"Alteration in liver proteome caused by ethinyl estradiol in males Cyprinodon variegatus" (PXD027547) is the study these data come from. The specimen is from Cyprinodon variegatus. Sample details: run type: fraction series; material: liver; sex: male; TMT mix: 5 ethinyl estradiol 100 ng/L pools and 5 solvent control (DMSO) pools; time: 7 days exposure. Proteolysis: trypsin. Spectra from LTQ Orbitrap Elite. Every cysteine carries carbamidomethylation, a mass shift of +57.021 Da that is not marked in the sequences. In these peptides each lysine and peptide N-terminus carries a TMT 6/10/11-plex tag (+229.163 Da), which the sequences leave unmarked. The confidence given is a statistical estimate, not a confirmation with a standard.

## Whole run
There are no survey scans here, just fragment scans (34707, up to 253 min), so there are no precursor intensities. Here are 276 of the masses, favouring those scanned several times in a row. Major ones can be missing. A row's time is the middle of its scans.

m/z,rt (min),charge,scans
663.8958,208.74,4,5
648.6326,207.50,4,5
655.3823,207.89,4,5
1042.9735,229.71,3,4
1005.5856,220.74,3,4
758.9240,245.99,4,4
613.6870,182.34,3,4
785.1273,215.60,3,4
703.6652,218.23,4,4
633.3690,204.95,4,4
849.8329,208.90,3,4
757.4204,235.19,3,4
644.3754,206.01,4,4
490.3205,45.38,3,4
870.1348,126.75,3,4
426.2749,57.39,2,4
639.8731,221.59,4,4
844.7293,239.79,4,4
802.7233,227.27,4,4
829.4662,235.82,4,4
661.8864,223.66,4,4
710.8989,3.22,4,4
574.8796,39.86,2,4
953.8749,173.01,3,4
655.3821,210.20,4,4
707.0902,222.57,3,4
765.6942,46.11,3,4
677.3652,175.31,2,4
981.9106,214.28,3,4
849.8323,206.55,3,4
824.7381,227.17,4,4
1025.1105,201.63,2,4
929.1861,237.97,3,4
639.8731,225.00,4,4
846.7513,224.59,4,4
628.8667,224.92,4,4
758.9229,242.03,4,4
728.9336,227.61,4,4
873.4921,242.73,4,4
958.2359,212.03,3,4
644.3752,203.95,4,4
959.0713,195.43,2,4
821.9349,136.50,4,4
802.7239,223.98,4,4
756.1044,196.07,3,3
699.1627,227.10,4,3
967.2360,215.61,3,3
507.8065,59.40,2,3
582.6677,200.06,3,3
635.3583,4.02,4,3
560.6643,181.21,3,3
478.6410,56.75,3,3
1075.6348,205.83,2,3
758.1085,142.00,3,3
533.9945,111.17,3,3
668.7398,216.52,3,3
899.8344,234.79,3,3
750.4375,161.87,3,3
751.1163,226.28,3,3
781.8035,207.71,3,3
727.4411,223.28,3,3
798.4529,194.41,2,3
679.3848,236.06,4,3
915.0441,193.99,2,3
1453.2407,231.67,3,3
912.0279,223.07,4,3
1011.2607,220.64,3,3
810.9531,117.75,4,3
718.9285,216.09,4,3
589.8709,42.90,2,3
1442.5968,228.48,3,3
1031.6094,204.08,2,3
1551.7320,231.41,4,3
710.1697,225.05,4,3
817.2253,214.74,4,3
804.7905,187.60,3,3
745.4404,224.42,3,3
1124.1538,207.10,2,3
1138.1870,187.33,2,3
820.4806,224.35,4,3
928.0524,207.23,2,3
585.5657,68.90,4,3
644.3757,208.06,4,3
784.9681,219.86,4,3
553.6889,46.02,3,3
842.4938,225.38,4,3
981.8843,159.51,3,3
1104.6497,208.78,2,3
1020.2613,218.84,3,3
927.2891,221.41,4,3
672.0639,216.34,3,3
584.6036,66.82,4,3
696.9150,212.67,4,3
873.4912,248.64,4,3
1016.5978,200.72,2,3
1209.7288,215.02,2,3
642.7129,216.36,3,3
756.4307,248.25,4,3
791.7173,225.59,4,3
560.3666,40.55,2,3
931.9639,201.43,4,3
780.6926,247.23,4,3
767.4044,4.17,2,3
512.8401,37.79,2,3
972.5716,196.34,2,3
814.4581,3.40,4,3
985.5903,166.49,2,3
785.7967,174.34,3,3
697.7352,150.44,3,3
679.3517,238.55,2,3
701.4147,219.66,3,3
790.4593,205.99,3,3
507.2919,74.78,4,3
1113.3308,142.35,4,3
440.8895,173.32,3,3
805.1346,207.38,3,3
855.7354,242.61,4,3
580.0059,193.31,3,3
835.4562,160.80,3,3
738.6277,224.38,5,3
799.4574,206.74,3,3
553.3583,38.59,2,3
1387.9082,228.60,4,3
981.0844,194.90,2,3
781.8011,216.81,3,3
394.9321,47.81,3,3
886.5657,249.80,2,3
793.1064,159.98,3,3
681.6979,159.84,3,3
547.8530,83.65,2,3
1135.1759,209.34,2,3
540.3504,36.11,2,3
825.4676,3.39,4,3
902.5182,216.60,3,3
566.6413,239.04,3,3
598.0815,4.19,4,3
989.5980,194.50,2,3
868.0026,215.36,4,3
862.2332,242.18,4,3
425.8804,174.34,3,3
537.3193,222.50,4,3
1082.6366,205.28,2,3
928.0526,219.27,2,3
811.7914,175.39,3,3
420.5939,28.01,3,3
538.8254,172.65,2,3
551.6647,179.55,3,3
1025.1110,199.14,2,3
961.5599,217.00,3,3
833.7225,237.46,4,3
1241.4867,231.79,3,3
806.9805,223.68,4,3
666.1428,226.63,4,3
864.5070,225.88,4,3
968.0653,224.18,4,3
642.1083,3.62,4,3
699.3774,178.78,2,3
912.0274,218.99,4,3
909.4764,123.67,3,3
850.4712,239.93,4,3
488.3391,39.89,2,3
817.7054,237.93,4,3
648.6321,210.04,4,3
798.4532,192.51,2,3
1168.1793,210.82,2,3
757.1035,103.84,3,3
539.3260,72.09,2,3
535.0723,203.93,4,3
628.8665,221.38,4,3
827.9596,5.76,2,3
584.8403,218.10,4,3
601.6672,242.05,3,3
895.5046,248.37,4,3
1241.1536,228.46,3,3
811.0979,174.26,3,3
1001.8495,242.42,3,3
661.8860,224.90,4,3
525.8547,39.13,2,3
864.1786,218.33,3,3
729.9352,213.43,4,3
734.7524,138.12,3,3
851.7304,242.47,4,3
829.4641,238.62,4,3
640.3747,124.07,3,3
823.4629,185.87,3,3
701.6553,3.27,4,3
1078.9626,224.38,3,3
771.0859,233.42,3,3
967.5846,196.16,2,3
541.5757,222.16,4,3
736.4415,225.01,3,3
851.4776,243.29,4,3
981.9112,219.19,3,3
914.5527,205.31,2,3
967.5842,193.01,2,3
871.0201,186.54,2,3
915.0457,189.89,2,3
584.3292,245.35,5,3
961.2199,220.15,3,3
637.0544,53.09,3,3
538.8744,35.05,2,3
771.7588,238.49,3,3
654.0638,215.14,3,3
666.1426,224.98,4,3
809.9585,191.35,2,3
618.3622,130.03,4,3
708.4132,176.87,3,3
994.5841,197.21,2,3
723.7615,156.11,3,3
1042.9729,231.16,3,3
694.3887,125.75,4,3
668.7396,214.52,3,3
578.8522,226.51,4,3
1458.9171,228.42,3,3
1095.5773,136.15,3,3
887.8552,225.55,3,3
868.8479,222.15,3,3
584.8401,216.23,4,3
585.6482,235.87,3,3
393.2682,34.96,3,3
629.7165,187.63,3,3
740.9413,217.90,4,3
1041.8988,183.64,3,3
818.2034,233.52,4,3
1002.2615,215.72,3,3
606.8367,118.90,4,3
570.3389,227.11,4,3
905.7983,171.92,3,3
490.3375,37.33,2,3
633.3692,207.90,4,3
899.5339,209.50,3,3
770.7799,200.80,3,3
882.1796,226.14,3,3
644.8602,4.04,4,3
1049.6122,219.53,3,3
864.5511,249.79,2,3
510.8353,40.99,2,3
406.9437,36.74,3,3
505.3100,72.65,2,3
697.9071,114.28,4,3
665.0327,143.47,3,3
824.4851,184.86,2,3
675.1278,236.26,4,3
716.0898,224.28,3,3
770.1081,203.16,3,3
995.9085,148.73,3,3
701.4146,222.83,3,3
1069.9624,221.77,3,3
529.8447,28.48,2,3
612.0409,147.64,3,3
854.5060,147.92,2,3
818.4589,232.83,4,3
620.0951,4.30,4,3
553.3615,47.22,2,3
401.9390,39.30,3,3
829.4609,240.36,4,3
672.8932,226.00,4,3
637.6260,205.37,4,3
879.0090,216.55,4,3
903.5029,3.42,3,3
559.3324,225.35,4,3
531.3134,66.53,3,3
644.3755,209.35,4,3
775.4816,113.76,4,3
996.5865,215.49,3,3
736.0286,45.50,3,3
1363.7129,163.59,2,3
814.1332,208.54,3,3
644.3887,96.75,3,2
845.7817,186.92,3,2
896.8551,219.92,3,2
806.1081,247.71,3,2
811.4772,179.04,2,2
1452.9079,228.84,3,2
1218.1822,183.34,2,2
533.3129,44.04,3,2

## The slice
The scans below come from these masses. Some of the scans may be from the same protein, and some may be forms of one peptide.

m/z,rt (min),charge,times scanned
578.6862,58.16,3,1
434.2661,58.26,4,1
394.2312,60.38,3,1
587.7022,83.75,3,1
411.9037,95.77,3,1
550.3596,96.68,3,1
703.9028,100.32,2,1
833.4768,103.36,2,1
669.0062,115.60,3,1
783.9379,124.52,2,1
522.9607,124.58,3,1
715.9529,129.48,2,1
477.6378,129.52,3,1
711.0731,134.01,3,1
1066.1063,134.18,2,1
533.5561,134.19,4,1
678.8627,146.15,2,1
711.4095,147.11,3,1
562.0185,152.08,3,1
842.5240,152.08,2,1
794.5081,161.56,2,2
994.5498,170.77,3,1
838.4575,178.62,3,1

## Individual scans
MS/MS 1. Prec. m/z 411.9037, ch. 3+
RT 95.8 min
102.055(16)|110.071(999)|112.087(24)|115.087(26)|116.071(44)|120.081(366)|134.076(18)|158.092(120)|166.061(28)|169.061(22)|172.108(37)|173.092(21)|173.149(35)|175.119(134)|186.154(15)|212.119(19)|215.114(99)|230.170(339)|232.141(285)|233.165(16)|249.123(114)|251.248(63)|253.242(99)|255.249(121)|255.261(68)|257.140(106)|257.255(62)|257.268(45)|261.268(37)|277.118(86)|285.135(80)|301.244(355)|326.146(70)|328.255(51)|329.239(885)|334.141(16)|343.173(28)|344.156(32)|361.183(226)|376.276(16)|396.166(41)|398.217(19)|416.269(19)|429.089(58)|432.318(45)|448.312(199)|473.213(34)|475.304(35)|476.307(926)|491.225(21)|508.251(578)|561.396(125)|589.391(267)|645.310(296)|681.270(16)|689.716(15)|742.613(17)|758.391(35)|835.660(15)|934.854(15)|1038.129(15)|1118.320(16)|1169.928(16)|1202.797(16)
Peptide: VFIHFEGR 99%
Source protein: Long-chain-fatty-acid--CoA ligase (A0A3Q2E8G2)
Peak labels: 110.071 (imm. H), 476.307 (b2), 329.239 (b1), 508.251 (y4), 120.081 (imm. F), 301.244 (a1), 230.170 (tag ion), 645.310 (y5), 232.141 (y2), 589.391 (b3), 361.183 (y3), 448.312 (a2), 175.119 (y1), 561.396 (a3), 158.092 (y1-NH3), 249.123 (internal-FE-CO), 257.140 (internal-HF-CO), 215.114 (y2-NH3), 277.118 (internal-FE), 285.135 (internal-HF), 758.391 (y6), 344.156 (y3-NH3), 343.173 (y3-H2O), 112.087 (imm. R-NH3), 491.225 (y4-NH3), 398.217 (internal-FIH), 102.055 (imm. E), 334.141 (internal-FEG)

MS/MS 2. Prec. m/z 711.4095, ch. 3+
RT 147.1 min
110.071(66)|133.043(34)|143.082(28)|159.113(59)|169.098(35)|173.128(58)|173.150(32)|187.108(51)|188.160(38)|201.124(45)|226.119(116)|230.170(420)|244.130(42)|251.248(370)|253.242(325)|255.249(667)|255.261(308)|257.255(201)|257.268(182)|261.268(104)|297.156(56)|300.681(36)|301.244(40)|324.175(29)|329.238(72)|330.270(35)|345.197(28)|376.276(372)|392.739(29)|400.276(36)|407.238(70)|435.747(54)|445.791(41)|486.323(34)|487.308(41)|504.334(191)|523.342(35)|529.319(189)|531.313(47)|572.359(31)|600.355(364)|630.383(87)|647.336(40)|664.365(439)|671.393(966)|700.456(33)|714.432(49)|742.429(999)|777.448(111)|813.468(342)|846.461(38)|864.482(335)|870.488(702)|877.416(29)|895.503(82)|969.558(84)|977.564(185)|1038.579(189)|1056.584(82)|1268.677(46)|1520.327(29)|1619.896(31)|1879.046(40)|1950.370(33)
Peptide: VAEAAAAGVSVLSLCQK 99%
Source protein: Proliferation-associated 2G4, b (A0A3Q2CZB4)
Peak labels: 742.429 (b6), 671.393 (b5), 870.488 (b8), 664.365 (y3), 230.170 (tag ion), 376.276 (y1), 600.355 (b4), 813.468 (b7), 864.482 (y5), 504.334 (y2), 529.319 (b3), 1038.579 (b10-H2O), 977.564 (y6), 226.119 (internal-GVS-H2O), 777.448 (y4), 969.558 (b9), 1056.584 (b10), 329.238 (b1), 159.113 (internal-VS-CO), 173.128 (internal-LS-CO), 187.108 (internal-VS), 714.432 (a6), 201.124 (internal-LS), 244.130 (internal-GVS), 487.308 (y2-NH3), 647.336 (y3-NH3), 301.244 (a1), 400.276 (b2), 169.098 (internal-VS-H2O), 133.043 (imm. C(cam)), 486.323 (y2-H2O), 572.359 (a4), 324.175 (y3-NH3++), 143.082 (internal-AA)

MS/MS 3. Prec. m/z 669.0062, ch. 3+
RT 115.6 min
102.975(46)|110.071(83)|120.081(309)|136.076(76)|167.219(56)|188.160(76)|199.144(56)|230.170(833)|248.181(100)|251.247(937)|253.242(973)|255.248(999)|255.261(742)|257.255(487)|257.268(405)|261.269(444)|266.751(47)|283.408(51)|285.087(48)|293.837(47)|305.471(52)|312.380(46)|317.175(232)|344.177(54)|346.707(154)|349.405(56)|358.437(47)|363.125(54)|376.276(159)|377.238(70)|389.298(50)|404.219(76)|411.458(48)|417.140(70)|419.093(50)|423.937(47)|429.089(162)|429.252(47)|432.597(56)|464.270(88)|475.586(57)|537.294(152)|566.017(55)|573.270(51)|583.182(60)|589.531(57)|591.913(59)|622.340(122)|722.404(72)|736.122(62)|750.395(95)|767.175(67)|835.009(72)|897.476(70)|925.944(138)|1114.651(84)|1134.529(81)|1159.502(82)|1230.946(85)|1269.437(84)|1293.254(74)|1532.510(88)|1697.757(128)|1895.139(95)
Peptide: FSASQFWDDCRK 90%
Source protein: Long-chain-fatty-acid--CoA ligase (A0A3Q2E8G2)
Peak labels: 230.170 (tag ion), 120.081 (imm. F), 376.276 (y1), 346.707 (y3++), 622.340 (b4), 750.395 (b5), 464.270 (b2), 404.219 (y4++), 722.404 (a5), 377.238 (b1)

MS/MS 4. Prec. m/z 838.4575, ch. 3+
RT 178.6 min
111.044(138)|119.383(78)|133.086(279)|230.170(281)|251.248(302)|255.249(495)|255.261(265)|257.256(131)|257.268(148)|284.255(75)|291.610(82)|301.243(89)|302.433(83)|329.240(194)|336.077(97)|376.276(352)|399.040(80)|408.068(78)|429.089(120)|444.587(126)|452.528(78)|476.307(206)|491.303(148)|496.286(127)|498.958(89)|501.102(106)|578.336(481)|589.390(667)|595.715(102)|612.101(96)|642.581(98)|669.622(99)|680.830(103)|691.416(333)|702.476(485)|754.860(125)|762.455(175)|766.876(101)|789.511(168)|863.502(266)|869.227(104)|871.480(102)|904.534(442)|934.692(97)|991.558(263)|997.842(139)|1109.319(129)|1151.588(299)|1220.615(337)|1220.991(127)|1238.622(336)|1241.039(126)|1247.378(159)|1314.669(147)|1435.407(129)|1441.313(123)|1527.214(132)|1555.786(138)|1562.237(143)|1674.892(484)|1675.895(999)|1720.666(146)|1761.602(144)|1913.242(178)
Peptide: VFLLSDSCSIEGITALSDK 99%
Source protein: Long-chain-fatty-acid--CoA ligase (A0A3Q2E8G2)
Peak labels: 589.390 (b3), 702.476 (b4), 578.336 (y3), 904.534 (b6), 376.276 (y1), 1220.615 (b9-H2O), 1238.622 (b9), 691.416 (y4), 1151.588 (b8), 230.170 (tag ion), 863.502 (y6), 991.558 (b7), 476.307 (b2), 329.240 (b1), 762.455 (y5), 789.511 (b5), 491.303 (y2), 301.243 (a1)

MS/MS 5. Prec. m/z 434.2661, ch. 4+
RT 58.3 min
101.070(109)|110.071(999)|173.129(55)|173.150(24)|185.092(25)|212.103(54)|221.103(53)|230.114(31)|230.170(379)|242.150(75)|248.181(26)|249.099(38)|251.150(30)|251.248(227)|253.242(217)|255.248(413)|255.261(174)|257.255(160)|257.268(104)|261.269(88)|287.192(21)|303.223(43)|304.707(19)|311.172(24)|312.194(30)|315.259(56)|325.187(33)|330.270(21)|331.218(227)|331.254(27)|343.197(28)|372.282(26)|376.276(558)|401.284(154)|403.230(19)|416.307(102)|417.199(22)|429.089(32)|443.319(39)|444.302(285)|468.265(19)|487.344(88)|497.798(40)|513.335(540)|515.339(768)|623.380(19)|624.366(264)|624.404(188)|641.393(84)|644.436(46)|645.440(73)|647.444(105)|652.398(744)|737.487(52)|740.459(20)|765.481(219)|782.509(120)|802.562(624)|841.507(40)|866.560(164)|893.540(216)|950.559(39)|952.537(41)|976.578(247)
Peptide: TIAHLQTVQHK 99%
Source protein: Long-chain specific acyl-CoA dehydrogenase, mitochondrial (A0A3Q2FTE3)
Peak labels: 110.071 (imm. H), 515.339 (b3), 652.398 (b4), 376.276 (y1), 513.335 (y2), 230.170 (tag ion), 444.302 (b2), 624.366 (y3-NH3), 976.578 (b7-H2O), 331.218 (b1), 765.481 (b5), 893.540 (b6), 624.404 (a4), 101.070 (imm. Q), 416.307 (a2), 487.344 (a3), 641.393 (y3), 242.150 (internal-LQ), 212.103 (internal-QT-H2O), 737.487 (a5), 303.223 (a1), 952.537 (y6-NH3), 841.507 (y5), 497.798 (b7++), 325.187 (internal-LQT-H2O), 230.114 (internal-QT), 251.150 (internal-HL), 343.197 (internal-LQT), 740.459 (y4), 623.380 (y3-H2O)

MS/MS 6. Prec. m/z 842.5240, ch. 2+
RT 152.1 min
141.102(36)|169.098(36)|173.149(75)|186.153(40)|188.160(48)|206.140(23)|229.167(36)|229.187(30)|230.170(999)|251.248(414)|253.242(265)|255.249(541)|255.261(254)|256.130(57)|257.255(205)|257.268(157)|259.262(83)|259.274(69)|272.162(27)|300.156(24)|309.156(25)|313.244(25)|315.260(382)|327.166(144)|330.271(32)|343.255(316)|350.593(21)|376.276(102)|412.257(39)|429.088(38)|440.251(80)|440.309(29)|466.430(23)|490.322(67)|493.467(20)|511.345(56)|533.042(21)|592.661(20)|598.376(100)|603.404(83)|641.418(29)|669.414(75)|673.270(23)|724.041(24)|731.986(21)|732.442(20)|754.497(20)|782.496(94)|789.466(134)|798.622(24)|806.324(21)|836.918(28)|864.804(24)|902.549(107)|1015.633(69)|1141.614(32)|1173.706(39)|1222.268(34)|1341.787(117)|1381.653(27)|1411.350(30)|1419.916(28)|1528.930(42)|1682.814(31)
Peptide: LPASALLGELNK 99%
Source protein: Long-chain specific acyl-CoA dehydrogenase, mitochondrial (A0A3Q2FTE3)
Peak labels: 230.170 (tag ion), 315.260 (a1), 343.255 (b1), 327.166 (internal-PASA), 789.466 (y5), 1341.787 (y11), 902.549 (y6), 376.276 (y1), 598.376 (b4), 782.496 (b6), 603.404 (y3), 440.251 (internal-PASAL), 669.414 (b5), 1015.633 (y7), 490.322 (y2), 256.130 (internal-PAS), 511.345 (b3), 1173.706 (y9), 440.309 (b2), 641.418 (a5), 272.162 (internal-SAL), 300.156 (internal-LGE), 732.442 (y4), 754.497 (a6)

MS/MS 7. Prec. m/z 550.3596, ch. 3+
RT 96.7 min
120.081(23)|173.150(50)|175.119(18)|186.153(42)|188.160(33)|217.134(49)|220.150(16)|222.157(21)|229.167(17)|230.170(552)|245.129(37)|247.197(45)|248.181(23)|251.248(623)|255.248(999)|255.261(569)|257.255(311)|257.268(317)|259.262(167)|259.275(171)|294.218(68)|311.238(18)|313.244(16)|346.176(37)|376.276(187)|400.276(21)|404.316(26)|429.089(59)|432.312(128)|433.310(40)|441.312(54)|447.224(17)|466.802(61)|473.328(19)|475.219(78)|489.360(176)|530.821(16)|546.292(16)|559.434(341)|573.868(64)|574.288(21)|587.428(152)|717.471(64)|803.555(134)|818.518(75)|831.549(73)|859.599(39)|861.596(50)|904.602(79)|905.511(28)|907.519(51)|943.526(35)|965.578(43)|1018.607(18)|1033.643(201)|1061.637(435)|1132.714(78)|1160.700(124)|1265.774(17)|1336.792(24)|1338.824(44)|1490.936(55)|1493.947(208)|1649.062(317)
Peptide: KPFTEVIK 99%
Source protein: alanine transaminase (A0A3Q2CKY3)
Peak labels: 230.170 (tag ion), 1061.637 (b5), 559.434 (a1), 1649.062 (p), 1033.643 (a5), 376.276 (y1), 489.360 (y2), 587.428 (b1), 803.555 (a3), 1160.700 (b6), 475.219 (internal-PFTE), 1132.714 (a6), 818.518 (y5), 831.549 (b3), 294.218 (b1++), 717.471 (y4), 466.802 (b4++), 965.578 (y6), 346.176 (internal-PFT), 120.081 (imm. F), 574.288 (internal-PFTEV)

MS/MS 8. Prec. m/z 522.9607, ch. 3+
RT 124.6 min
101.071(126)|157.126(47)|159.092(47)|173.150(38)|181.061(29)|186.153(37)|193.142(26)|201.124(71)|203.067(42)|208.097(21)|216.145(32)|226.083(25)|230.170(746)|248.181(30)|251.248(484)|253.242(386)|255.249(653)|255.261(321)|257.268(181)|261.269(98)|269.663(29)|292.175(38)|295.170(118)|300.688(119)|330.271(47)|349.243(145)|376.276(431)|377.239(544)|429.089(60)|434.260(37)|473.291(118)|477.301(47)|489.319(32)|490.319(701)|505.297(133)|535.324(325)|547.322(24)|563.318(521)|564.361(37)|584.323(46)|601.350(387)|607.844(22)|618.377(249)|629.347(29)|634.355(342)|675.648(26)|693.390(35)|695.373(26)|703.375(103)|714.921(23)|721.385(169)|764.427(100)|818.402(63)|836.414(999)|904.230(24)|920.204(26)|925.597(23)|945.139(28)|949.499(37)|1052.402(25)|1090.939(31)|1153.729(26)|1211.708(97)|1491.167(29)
Peptide: FWASDLQNK 99%
Source protein: Long-chain specific acyl-CoA dehydrogenase, mitochondrial (A0A3Q2FTE3)
Peak labels: 836.414 (b5), 230.170 (tag ion), 490.319 (y2), 377.239 (b1), 563.318 (b2), 376.276 (y1), 601.350 (y3-NH3), 634.355 (b3), 535.324 (a2), 618.377 (y3), 721.385 (b4), 349.243 (a1), 101.071 (imm. Q), 473.291 (y2-NH3), 703.375 (b4-H2O), 818.402 (b5-H2O), 159.092 (imm. W), 203.067 (internal-SD), 949.499 (b6), 693.390 (a4)

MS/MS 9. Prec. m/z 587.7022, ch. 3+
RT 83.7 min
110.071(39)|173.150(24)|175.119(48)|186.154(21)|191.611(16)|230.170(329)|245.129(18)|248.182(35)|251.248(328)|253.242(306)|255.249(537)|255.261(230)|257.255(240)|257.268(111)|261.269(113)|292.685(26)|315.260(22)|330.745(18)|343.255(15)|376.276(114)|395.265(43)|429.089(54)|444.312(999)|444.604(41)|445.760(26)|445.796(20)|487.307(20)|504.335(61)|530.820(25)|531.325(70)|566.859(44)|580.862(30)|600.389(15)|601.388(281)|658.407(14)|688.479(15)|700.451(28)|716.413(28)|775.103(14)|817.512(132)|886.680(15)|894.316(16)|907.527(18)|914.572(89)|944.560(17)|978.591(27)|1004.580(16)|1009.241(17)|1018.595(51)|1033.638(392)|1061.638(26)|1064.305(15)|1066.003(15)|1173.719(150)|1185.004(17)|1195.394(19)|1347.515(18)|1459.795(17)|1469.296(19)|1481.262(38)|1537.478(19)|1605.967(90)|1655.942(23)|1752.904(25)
Peptide: TKEPFVPQK 99%
Source protein: Cysteine--tRNA ligase, cytoplasmic (A0A3Q2GJB7)
Peak labels: 230.170 (tag ion), 601.388 (y3), 817.512 (b3), 376.276 (y1), 914.572 (b4), 531.325 (b5++), 504.335 (y2), 580.862 (b6++), 700.451 (y4), 1061.638 (b5), 292.685 (y3-NH3++), 487.307 (y2-NH3), 688.479 (b2)

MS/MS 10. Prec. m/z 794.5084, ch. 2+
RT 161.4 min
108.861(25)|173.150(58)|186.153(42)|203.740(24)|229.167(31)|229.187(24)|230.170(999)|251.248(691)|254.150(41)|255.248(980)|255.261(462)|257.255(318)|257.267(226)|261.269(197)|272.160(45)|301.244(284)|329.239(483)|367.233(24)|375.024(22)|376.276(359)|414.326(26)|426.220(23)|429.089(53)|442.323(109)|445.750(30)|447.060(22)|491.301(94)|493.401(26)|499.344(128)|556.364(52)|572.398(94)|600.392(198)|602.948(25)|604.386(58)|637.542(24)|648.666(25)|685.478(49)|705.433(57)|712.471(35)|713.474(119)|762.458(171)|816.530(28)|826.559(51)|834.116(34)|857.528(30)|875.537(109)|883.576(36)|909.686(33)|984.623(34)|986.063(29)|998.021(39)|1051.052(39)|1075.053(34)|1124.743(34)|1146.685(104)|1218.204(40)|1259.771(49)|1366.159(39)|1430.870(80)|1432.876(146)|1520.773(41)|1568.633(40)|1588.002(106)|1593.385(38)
Peptide: VIGTLLGTIDK 99%
Source protein: Eukaryotic translation initiation factor 3 subunit F (EIF3F, A0A3Q2CT73)
Peak labels: 230.170 (tag ion), 329.239 (b1), 376.276 (y1), 301.244 (a1), 600.392 (b4), 762.458 (y5), 499.344 (b3), 713.474 (b5), 442.323 (b2), 875.537 (y6), 1588.002 (p), 1146.685 (y9), 572.398 (a4), 491.301 (y2), 604.386 (y3), 705.433 (y4), 826.559 (b6), 685.478 (a5), 1259.771 (y10), 272.160 (internal-IGT), 254.150 (internal-IGT-H2O), 883.576 (b7), 984.623 (b8), 857.528 (y6-H2O), 414.326 (a2)

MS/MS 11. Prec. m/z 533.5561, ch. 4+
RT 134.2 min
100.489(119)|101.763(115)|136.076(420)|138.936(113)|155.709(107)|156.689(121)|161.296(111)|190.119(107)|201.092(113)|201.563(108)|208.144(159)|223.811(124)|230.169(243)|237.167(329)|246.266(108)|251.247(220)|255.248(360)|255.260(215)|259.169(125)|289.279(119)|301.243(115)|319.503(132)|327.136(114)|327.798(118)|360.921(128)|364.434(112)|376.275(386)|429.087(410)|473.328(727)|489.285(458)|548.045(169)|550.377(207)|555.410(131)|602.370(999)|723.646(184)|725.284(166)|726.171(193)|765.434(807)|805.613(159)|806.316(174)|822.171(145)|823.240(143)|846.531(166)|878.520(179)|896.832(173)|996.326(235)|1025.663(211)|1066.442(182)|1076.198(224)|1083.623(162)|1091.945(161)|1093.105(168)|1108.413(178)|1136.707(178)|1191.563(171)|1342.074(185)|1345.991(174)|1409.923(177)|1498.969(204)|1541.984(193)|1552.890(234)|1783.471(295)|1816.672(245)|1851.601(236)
Peptide: STALYIYTSGTTGLPK 90%
Source protein: Long-chain-fatty-acid--CoA ligase (A0A3Q2E8G2)
Peak labels: 602.370 (b4), 765.434 (b5), 473.328 (y2), 489.285 (b3), 136.076 (imm. Y), 376.275 (y1), 237.167 (y2++), 230.169 (tag ion), 878.520 (b6)

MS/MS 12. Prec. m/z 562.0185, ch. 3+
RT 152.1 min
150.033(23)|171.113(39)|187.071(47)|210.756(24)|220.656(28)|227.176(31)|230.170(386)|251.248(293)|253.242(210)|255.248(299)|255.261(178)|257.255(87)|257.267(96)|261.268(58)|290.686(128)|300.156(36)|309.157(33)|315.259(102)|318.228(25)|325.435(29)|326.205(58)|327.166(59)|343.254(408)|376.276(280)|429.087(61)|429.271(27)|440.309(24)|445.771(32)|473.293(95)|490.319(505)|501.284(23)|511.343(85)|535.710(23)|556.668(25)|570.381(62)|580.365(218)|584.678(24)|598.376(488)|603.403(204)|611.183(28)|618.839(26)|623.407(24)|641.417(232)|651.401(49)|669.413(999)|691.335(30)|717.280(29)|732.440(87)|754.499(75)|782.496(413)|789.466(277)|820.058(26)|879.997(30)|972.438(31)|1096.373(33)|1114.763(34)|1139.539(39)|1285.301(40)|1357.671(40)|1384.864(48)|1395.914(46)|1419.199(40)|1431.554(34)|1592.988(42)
Same neutral mass as scan 6, in a different charge state and at about the same time. Recurring here: scan 6's b4, b5, b6, y1, y2, y3, y4 and y5.
Peptide: LPASALLGELNK 99%
Source protein: Long-chain specific acyl-CoA dehydrogenase, mitochondrial (A0A3Q2FTE3)
Peak labels: 669.413 (b5), 490.319 (y2), 598.376 (b4), 782.496 (b6), 343.254 (b1), 230.170 (tag ion), 376.276 (y1), 789.466 (y5), 641.417 (a5), 580.365 (b4-H2O), 603.403 (y3), 315.259 (a1), 473.293 (y2-NH3), 732.440 (y4), 511.343 (b3), 754.499 (a6), 570.381 (a4), 327.166 (internal-PASA), 651.401 (b5-H2O), 187.071 (internal-GE), 171.113 (internal-LG), 300.156 (internal-LGE), 227.176 (internal-LL), 440.309 (b2)

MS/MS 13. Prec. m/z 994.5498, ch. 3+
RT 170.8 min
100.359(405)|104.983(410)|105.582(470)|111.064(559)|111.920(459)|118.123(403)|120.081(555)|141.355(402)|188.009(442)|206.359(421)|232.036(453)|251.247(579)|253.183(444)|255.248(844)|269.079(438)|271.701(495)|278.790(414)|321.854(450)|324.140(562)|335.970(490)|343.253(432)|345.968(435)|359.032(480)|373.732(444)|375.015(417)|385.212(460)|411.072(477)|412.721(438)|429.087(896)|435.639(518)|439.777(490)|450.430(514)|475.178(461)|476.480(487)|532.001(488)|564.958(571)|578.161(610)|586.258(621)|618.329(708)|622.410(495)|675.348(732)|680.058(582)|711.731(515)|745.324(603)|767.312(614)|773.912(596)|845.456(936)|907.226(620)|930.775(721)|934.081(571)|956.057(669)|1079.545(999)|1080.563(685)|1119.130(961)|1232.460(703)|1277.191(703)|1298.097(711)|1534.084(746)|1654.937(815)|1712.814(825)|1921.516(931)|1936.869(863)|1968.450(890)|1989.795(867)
Peptide: SVSDGLGFSVVGLNPTGTASQGVFVK 55% / something else 45%
Source protein: PATJ crumbs cell polarity complex component (A0A3Q2E3W3), if the peptide is right
Peak labels: 1079.545 (b9), 845.456 (b7), 675.348 (b5), 618.329 (b4), 120.081 (imm. F), 622.410 (y3)

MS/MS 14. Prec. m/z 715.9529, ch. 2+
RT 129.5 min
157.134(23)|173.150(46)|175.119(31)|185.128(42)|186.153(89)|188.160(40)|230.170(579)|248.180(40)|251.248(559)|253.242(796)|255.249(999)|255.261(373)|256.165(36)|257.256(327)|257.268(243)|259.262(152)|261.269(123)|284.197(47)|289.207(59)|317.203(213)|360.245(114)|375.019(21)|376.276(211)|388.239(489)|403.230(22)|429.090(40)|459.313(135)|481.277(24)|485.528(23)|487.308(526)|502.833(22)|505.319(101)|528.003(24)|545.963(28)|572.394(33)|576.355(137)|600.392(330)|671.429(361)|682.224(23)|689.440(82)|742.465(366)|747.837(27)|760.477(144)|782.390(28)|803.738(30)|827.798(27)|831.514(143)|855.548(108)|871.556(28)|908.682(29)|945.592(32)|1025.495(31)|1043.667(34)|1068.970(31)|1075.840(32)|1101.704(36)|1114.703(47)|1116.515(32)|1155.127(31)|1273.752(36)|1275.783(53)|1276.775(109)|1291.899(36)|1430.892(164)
Peptide: SAVLAALAEK 99%
Source protein: alanine transaminase (A0A3Q2CKY3)
Peak labels: 230.170 (tag ion), 487.308 (b3), 388.239 (b2), 742.465 (b6), 671.429 (b5), 600.392 (b4), 317.203 (b1), 376.276 (y1), 1430.892 (p), 760.477 (y5), 831.514 (y6), 576.355 (y3), 459.313 (a3), 360.245 (a2), 855.548 (b7), 505.319 (y2), 689.440 (y4), 289.207 (a1), 1114.703 (y9), 284.197 (internal-AVL), 256.165 (internal-LAA), 1043.667 (y8), 572.394 (a4)

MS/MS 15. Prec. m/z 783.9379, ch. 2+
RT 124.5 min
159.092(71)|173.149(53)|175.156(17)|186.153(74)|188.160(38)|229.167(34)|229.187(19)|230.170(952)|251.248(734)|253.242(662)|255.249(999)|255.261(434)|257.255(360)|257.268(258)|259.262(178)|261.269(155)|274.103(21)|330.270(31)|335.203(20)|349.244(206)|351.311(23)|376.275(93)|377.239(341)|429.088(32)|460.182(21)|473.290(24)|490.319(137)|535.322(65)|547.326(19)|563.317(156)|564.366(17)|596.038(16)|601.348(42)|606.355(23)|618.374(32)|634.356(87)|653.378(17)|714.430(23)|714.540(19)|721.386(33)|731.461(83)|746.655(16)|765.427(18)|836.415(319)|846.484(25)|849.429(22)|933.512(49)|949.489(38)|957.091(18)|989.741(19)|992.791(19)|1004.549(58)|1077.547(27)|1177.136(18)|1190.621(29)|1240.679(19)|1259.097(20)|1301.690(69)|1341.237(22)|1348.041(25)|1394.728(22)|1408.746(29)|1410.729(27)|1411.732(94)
The same neutral mass as scan 8, in a different charge state and at about the same time. Shared peaks include that scan's b2, b3, b4, b5, b6, y1, y2 and y3.
Peptide: FWASDLQNK 99%
Source protein: Long-chain specific acyl-CoA dehydrogenase, mitochondrial (A0A3Q2FTE3)
Peak labels: 230.170 (tag ion), 377.239 (b1), 836.415 (b5), 349.244 (a1), 563.317 (b2), 490.319 (y2), 376.275 (y1), 634.356 (b3), 731.461 (y4), 159.092 (imm. W), 535.322 (a2), 1004.549 (y7), 933.512 (y6), 601.348 (y3-NH3), 949.489 (b6), 721.386 (b4), 618.374 (y3), 1190.621 (y8), 1077.547 (b7), 846.484 (y5), 473.290 (y2-NH3), 606.355 (a3), 714.430 (y4-NH3), 274.103 (internal-ASD), 460.182 (internal-WASD)

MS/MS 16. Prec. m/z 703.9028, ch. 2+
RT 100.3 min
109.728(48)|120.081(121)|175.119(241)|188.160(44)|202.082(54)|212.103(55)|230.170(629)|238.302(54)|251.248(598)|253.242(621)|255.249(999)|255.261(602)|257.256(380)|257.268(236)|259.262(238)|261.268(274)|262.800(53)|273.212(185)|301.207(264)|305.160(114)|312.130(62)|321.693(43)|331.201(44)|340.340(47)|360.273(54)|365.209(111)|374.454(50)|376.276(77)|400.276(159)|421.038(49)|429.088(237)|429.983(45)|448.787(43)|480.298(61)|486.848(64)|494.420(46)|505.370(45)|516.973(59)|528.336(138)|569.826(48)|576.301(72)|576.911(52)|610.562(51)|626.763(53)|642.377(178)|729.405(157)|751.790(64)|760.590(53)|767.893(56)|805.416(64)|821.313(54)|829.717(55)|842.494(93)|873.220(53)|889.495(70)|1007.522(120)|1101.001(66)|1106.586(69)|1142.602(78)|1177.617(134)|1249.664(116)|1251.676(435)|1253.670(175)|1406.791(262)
Peptide: AVQNSIATAFR 95%
Source protein: Arf-GAP with coiled-coil, ANK repeat and PH domain-containing protein (A0A3Q2CUY1)
Peak labels: 230.170 (tag ion), 301.207 (b1), 1406.791 (p), 175.119 (y1), 273.212 (a1), 642.377 (b4), 400.276 (b2), 729.405 (b5), 528.336 (b3), 120.081 (imm. F), 1007.522 (y9), 305.160 (y2-NH3), 842.494 (b6), 1106.586 (y10)

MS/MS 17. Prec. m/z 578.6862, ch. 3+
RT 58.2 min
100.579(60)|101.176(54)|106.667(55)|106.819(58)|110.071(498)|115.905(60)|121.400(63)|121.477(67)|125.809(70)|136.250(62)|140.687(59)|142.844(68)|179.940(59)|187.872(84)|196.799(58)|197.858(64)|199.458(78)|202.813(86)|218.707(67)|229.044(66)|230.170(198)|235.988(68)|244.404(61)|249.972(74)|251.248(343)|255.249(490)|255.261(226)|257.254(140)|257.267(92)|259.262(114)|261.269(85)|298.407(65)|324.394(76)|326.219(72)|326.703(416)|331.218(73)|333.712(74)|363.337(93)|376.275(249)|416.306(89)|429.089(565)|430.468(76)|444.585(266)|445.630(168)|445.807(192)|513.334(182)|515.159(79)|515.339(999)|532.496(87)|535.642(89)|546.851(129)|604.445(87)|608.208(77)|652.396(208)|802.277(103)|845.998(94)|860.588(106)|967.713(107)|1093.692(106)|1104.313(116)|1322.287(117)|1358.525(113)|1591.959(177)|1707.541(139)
The same neutral mass as scan 5, in a different charge state and at about the same time. The peaks in common include that scan's b1, b3, b4, y1 and y2.
Peptide: TIAHLQTVQHK 95%
Source protein: Long-chain specific acyl-CoA dehydrogenase, mitochondrial (A0A3Q2FTE3)
Peak labels: 515.339 (b3), 110.071 (imm. H), 326.703 (b4++), 376.275 (y1), 652.396 (b4), 230.170 (tag ion), 513.334 (y2), 416.306 (a2), 331.218 (b1)

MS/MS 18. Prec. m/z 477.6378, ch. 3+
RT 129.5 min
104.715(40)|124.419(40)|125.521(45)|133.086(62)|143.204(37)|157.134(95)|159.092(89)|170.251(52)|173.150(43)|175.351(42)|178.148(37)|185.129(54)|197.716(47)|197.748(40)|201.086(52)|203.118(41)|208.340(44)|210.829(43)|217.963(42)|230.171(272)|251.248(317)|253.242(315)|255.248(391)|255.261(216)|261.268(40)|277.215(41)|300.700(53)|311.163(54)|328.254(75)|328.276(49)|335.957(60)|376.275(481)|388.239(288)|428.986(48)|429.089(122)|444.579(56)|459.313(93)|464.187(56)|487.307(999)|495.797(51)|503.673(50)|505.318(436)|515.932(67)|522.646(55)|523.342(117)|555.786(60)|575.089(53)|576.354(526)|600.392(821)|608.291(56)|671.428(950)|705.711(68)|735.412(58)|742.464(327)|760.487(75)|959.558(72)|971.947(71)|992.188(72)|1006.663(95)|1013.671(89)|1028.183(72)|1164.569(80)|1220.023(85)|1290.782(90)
Same neutral mass as scan 14, in a different charge state and at about the same time. Shared peaks include scan 14's b2, b3, b4, b5, b6, y1, y2 and y3.
Peptide: SAVLAALAEK 99%
Source protein: alanine transaminase (A0A3Q2CKY3)
Peak labels: 487.307 (b3), 671.428 (b5), 600.392 (b4), 576.354 (y3), 376.275 (y1), 505.318 (y2), 742.464 (b6), 388.239 (b2), 230.171 (tag ion), 157.134 (internal-LA-CO), 459.313 (a3), 185.129 (internal-LA), 201.086 (internal-AE)

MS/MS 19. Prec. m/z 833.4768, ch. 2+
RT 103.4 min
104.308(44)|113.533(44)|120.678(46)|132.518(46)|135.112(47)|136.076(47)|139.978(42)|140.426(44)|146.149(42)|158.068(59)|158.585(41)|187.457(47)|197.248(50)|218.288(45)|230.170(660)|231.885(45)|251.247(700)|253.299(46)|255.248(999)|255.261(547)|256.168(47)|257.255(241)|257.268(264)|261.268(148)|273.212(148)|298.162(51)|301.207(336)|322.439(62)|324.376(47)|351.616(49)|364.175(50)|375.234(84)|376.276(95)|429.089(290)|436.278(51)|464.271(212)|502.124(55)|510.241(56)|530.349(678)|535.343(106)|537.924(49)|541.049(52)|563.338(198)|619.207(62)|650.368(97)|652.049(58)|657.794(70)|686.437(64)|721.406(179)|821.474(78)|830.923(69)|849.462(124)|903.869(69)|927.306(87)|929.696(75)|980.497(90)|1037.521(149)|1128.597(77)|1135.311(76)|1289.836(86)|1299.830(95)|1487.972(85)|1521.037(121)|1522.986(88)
Peptide: AYVSAQMGVPGK 99%
Source protein: Eukaryotic translation initiation factor 3 subunit F (EIF3F, A0A3Q2CT73)
Peak labels: 530.349 (y3), 230.170 (tag ion), 301.207 (b1), 464.271 (b2), 563.338 (b3), 721.406 (b5), 1037.521 (b8), 273.212 (a1), 849.462 (b6), 535.343 (a3), 650.368 (b4), 376.276 (y1), 980.497 (b7), 821.474 (a6), 686.437 (y5), 436.278 (a2), 136.076 (imm. Y)

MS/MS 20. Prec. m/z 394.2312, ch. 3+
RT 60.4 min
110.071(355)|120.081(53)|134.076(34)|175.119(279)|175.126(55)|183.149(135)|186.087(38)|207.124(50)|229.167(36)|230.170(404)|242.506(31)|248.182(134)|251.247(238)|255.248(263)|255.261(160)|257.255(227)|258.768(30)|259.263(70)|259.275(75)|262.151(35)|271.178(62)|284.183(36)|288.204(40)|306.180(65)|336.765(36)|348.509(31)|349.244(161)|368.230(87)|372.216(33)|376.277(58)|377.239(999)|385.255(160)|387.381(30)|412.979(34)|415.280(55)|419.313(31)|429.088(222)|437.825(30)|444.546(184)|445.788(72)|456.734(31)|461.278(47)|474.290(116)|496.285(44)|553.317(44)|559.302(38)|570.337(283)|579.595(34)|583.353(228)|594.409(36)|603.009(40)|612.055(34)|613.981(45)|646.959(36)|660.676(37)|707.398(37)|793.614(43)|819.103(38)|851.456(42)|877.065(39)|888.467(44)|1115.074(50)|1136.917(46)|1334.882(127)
Peptide: FPHGQPLR 90%
Source protein: Large ribosomal subunit protein mL38 (A0A3Q2E0K8)
Peak labels: 377.239 (b1), 230.170 (tag ion), 110.071 (imm. H), 570.337 (y5), 175.119 (y1), 583.353 (a3), 349.244 (a1), 385.255 (y3), 474.290 (b2), 368.230 (y3-NH3), 306.180 (b3++), 271.178 (y2-NH3), 120.081 (imm. F), 553.317 (y5-NH3), 496.285 (y4-NH3), 288.204 (y2), 186.087 (internal-GQ), 707.398 (y6)

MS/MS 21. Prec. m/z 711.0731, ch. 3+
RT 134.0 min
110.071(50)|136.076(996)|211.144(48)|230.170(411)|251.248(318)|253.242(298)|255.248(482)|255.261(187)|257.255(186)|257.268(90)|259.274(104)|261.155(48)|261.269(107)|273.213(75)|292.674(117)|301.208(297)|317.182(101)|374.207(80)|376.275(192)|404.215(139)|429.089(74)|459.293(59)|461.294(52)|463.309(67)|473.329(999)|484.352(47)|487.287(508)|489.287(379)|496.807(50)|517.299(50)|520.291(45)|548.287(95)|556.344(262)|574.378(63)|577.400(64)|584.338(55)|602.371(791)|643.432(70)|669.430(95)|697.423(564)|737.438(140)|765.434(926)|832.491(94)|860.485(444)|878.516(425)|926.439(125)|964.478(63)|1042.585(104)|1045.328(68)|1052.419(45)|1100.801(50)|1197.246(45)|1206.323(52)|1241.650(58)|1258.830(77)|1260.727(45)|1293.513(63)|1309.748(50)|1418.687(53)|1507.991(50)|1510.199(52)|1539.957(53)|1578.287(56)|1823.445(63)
The same neutral mass as scan 11, in a different charge state and at about the same time. The peaks in common include that scan's b3, b4, b5, b6, y1 and y2.
Peptide: STALYIYTSGTTGLPK 90%
Source protein: Long-chain-fatty-acid--CoA ligase (A0A3Q2E8G2)
Peak labels: 473.329 (y2), 136.076 (imm. Y), 765.434 (b5), 602.371 (b4), 878.516 (b6), 230.170 (tag ion), 489.287 (b3), 376.275 (y1), 737.438 (a5), 643.432 (y4), 574.378 (a4), 461.294 (a3), 211.144 (internal-LP)

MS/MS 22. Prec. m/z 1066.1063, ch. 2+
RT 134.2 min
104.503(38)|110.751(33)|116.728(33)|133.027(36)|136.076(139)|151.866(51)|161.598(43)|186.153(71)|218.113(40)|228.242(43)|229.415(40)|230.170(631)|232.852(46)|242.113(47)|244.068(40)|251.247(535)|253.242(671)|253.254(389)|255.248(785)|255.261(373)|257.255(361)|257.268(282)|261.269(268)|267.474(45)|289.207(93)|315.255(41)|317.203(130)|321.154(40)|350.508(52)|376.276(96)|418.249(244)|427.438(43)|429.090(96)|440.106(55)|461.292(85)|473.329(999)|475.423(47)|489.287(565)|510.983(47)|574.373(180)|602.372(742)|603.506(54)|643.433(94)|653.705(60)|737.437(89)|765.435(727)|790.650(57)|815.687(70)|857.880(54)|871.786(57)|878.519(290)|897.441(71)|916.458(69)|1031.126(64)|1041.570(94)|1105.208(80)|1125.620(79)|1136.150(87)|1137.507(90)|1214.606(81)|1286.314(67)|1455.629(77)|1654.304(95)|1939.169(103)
The same neutral mass as scan 21, at another charge and at about the same time. Recurring here: that scan's b3, b4, b5, b6, y1, y2 and y4.
Peptide: STALYIYTSGTTGLPK 99%
Source protein: Long-chain-fatty-acid--CoA ligase (A0A3Q2E8G2)
Peak labels: 473.329 (y2), 602.372 (b4), 765.435 (b5), 230.170 (tag ion), 489.287 (b3), 878.519 (b6), 418.249 (b2), 574.373 (a4), 136.076 (imm. Y), 317.203 (b1), 376.276 (y1), 643.433 (y4), 289.207 (a1), 737.437 (a5), 461.292 (a3)

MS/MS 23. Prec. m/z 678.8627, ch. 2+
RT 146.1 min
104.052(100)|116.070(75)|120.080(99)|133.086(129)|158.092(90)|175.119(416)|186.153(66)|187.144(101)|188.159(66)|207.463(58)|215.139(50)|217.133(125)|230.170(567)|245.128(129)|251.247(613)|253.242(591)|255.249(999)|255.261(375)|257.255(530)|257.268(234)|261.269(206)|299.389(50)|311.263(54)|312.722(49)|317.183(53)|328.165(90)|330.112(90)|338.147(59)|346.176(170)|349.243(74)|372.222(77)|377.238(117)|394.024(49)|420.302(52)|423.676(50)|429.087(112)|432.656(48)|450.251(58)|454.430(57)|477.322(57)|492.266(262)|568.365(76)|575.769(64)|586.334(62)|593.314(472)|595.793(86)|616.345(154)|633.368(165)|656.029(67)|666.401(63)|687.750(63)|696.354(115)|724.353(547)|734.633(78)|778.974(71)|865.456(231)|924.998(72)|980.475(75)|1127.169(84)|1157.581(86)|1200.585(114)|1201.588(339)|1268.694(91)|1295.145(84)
Peptide: FDTMPFTLR 95%
Source protein: Proliferation-associated 2G4, b (A0A3Q2CZB4)
Peak labels: 230.170 (tag ion), 724.353 (b4), 593.314 (b3), 175.119 (y1), 492.266 (b2), 865.456 (y7), 346.176 (internal-PFT), 633.368 (y5), 616.345 (y5-NH3), 377.238 (b1), 696.354 (a4), 104.052 (imm. M), 120.080 (imm. F), 158.092 (y1-NH3), 328.165 (internal-PFT-H2O), 372.222 (y3-NH3), 980.475 (y8), 349.243 (a1)

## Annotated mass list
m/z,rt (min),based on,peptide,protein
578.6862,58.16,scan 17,TIAHLQTVQHK,"Long-chain specific acyl-CoA dehydrogenase, mitochondrial (A0A3Q2FTE3)"
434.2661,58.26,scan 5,TIAHLQTVQHK,"Long-chain specific acyl-CoA dehydrogenase, mitochondrial (A0A3Q2FTE3)"
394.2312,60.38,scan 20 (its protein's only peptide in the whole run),FPHGQPLR,Large ribosomal subunit protein mL38 (A0A3Q2E0K8) (rests on one peptide)
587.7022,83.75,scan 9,TKEPFVPQK,"Cysteine--tRNA ligase, cytoplasmic (A0A3Q2GJB7)"
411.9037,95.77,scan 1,VFIHFEGR,Long-chain-fatty-acid--CoA ligase (A0A3Q2E8G2)
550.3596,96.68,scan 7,KPFTEVIK,alanine transaminase (A0A3Q2CKY3)
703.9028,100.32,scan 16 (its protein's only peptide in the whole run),AVQNSIATAFR,"Arf-GAP with coiled-coil, ANK repeat and PH domain-containing protein (A0A3Q2CUY1) (rests on one peptide)"
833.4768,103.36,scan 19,AYVSAQMGVPGK,EIF3F
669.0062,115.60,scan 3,FSASQFWDDCRK,Long-chain-fatty-acid--CoA ligase (A0A3Q2E8G2)
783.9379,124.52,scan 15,FWASDLQNK,"Long-chain specific acyl-CoA dehydrogenase, mitochondrial (A0A3Q2FTE3)"
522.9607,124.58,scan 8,FWASDLQNK,"Long-chain specific acyl-CoA dehydrogenase, mitochondrial (A0A3Q2FTE3)"
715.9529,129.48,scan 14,SAVLAALAEK,alanine transaminase (A0A3Q2CKY3)
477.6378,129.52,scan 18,SAVLAALAEK,alanine transaminase (A0A3Q2CKY3)
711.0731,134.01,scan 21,STALYIYTSGTTGLPK,Long-chain-fatty-acid--CoA ligase (A0A3Q2E8G2)
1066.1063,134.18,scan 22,STALYIYTSGTTGLPK,Long-chain-fatty-acid--CoA ligase (A0A3Q2E8G2)
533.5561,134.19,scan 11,STALYIYTSGTTGLPK,Long-chain-fatty-acid--CoA ligase (A0A3Q2E8G2)
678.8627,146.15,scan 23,FDTMPFTLR,"Proliferation-associated 2G4, b (A0A3Q2CZB4)"
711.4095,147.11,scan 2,VAEAAAAGVSVLSLCQK,"Proliferation-associated 2G4, b (A0A3Q2CZB4)"
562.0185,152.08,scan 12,LPASALLGELNK,"Long-chain specific acyl-CoA dehydrogenase, mitochondrial (A0A3Q2FTE3)"
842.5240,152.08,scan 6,LPASALLGELNK,"Long-chain specific acyl-CoA dehydrogenase, mitochondrial (A0A3Q2FTE3)"
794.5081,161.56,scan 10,VIGTLLGTIDK,EIF3F
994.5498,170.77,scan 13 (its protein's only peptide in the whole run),SVSDGLGFSVVGLNPTGTASQGVFVK (uncertain),"PATJ crumbs cell polarity complex component (A0A3Q2E3W3), if the peptide is right (rests on one peptide)"
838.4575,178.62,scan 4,VFLLSDSCSIEGITALSDK,Long-chain-fatty-acid--CoA ligase (A0A3Q2E8G2)

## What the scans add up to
- Scans 1, 3, 4, 11, 21 and 22: 4 peptides of Long-chain-fatty-acid--CoA ligase (A0A3Q2E8G2). These scans cover residues 93-100, 202-220, 241-256 and 315-326 of its 402 residues.
- Scans 2 and 23: 2 peptides of Proliferation-associated 2G4, b (A0A3Q2CZB4). These scans cover residues 35-51 and 273-281 of its 392 residues.
- Scans 5, 6, 8, 12, 15 and 17: 3 peptides of Long-chain specific acyl-CoA dehydrogenase, mitochondrial (A0A3Q2FTE3). These scans cover residues 235-246, 290-300 and 337-345 of its 397 residues.
- Scans 7, 14 and 18: 2 peptides of alanine transaminase (A0A3Q2CKY3). These scans cover residues 561-568 and 883-892 of its 997 residues.
- Scans 10 and 19: 2 peptides of Eukaryotic translation initiation factor 3 subunit F (EIF3F, A0A3Q2CT73). These scans cover residues 32-42 and 131-142 of its 273 residues.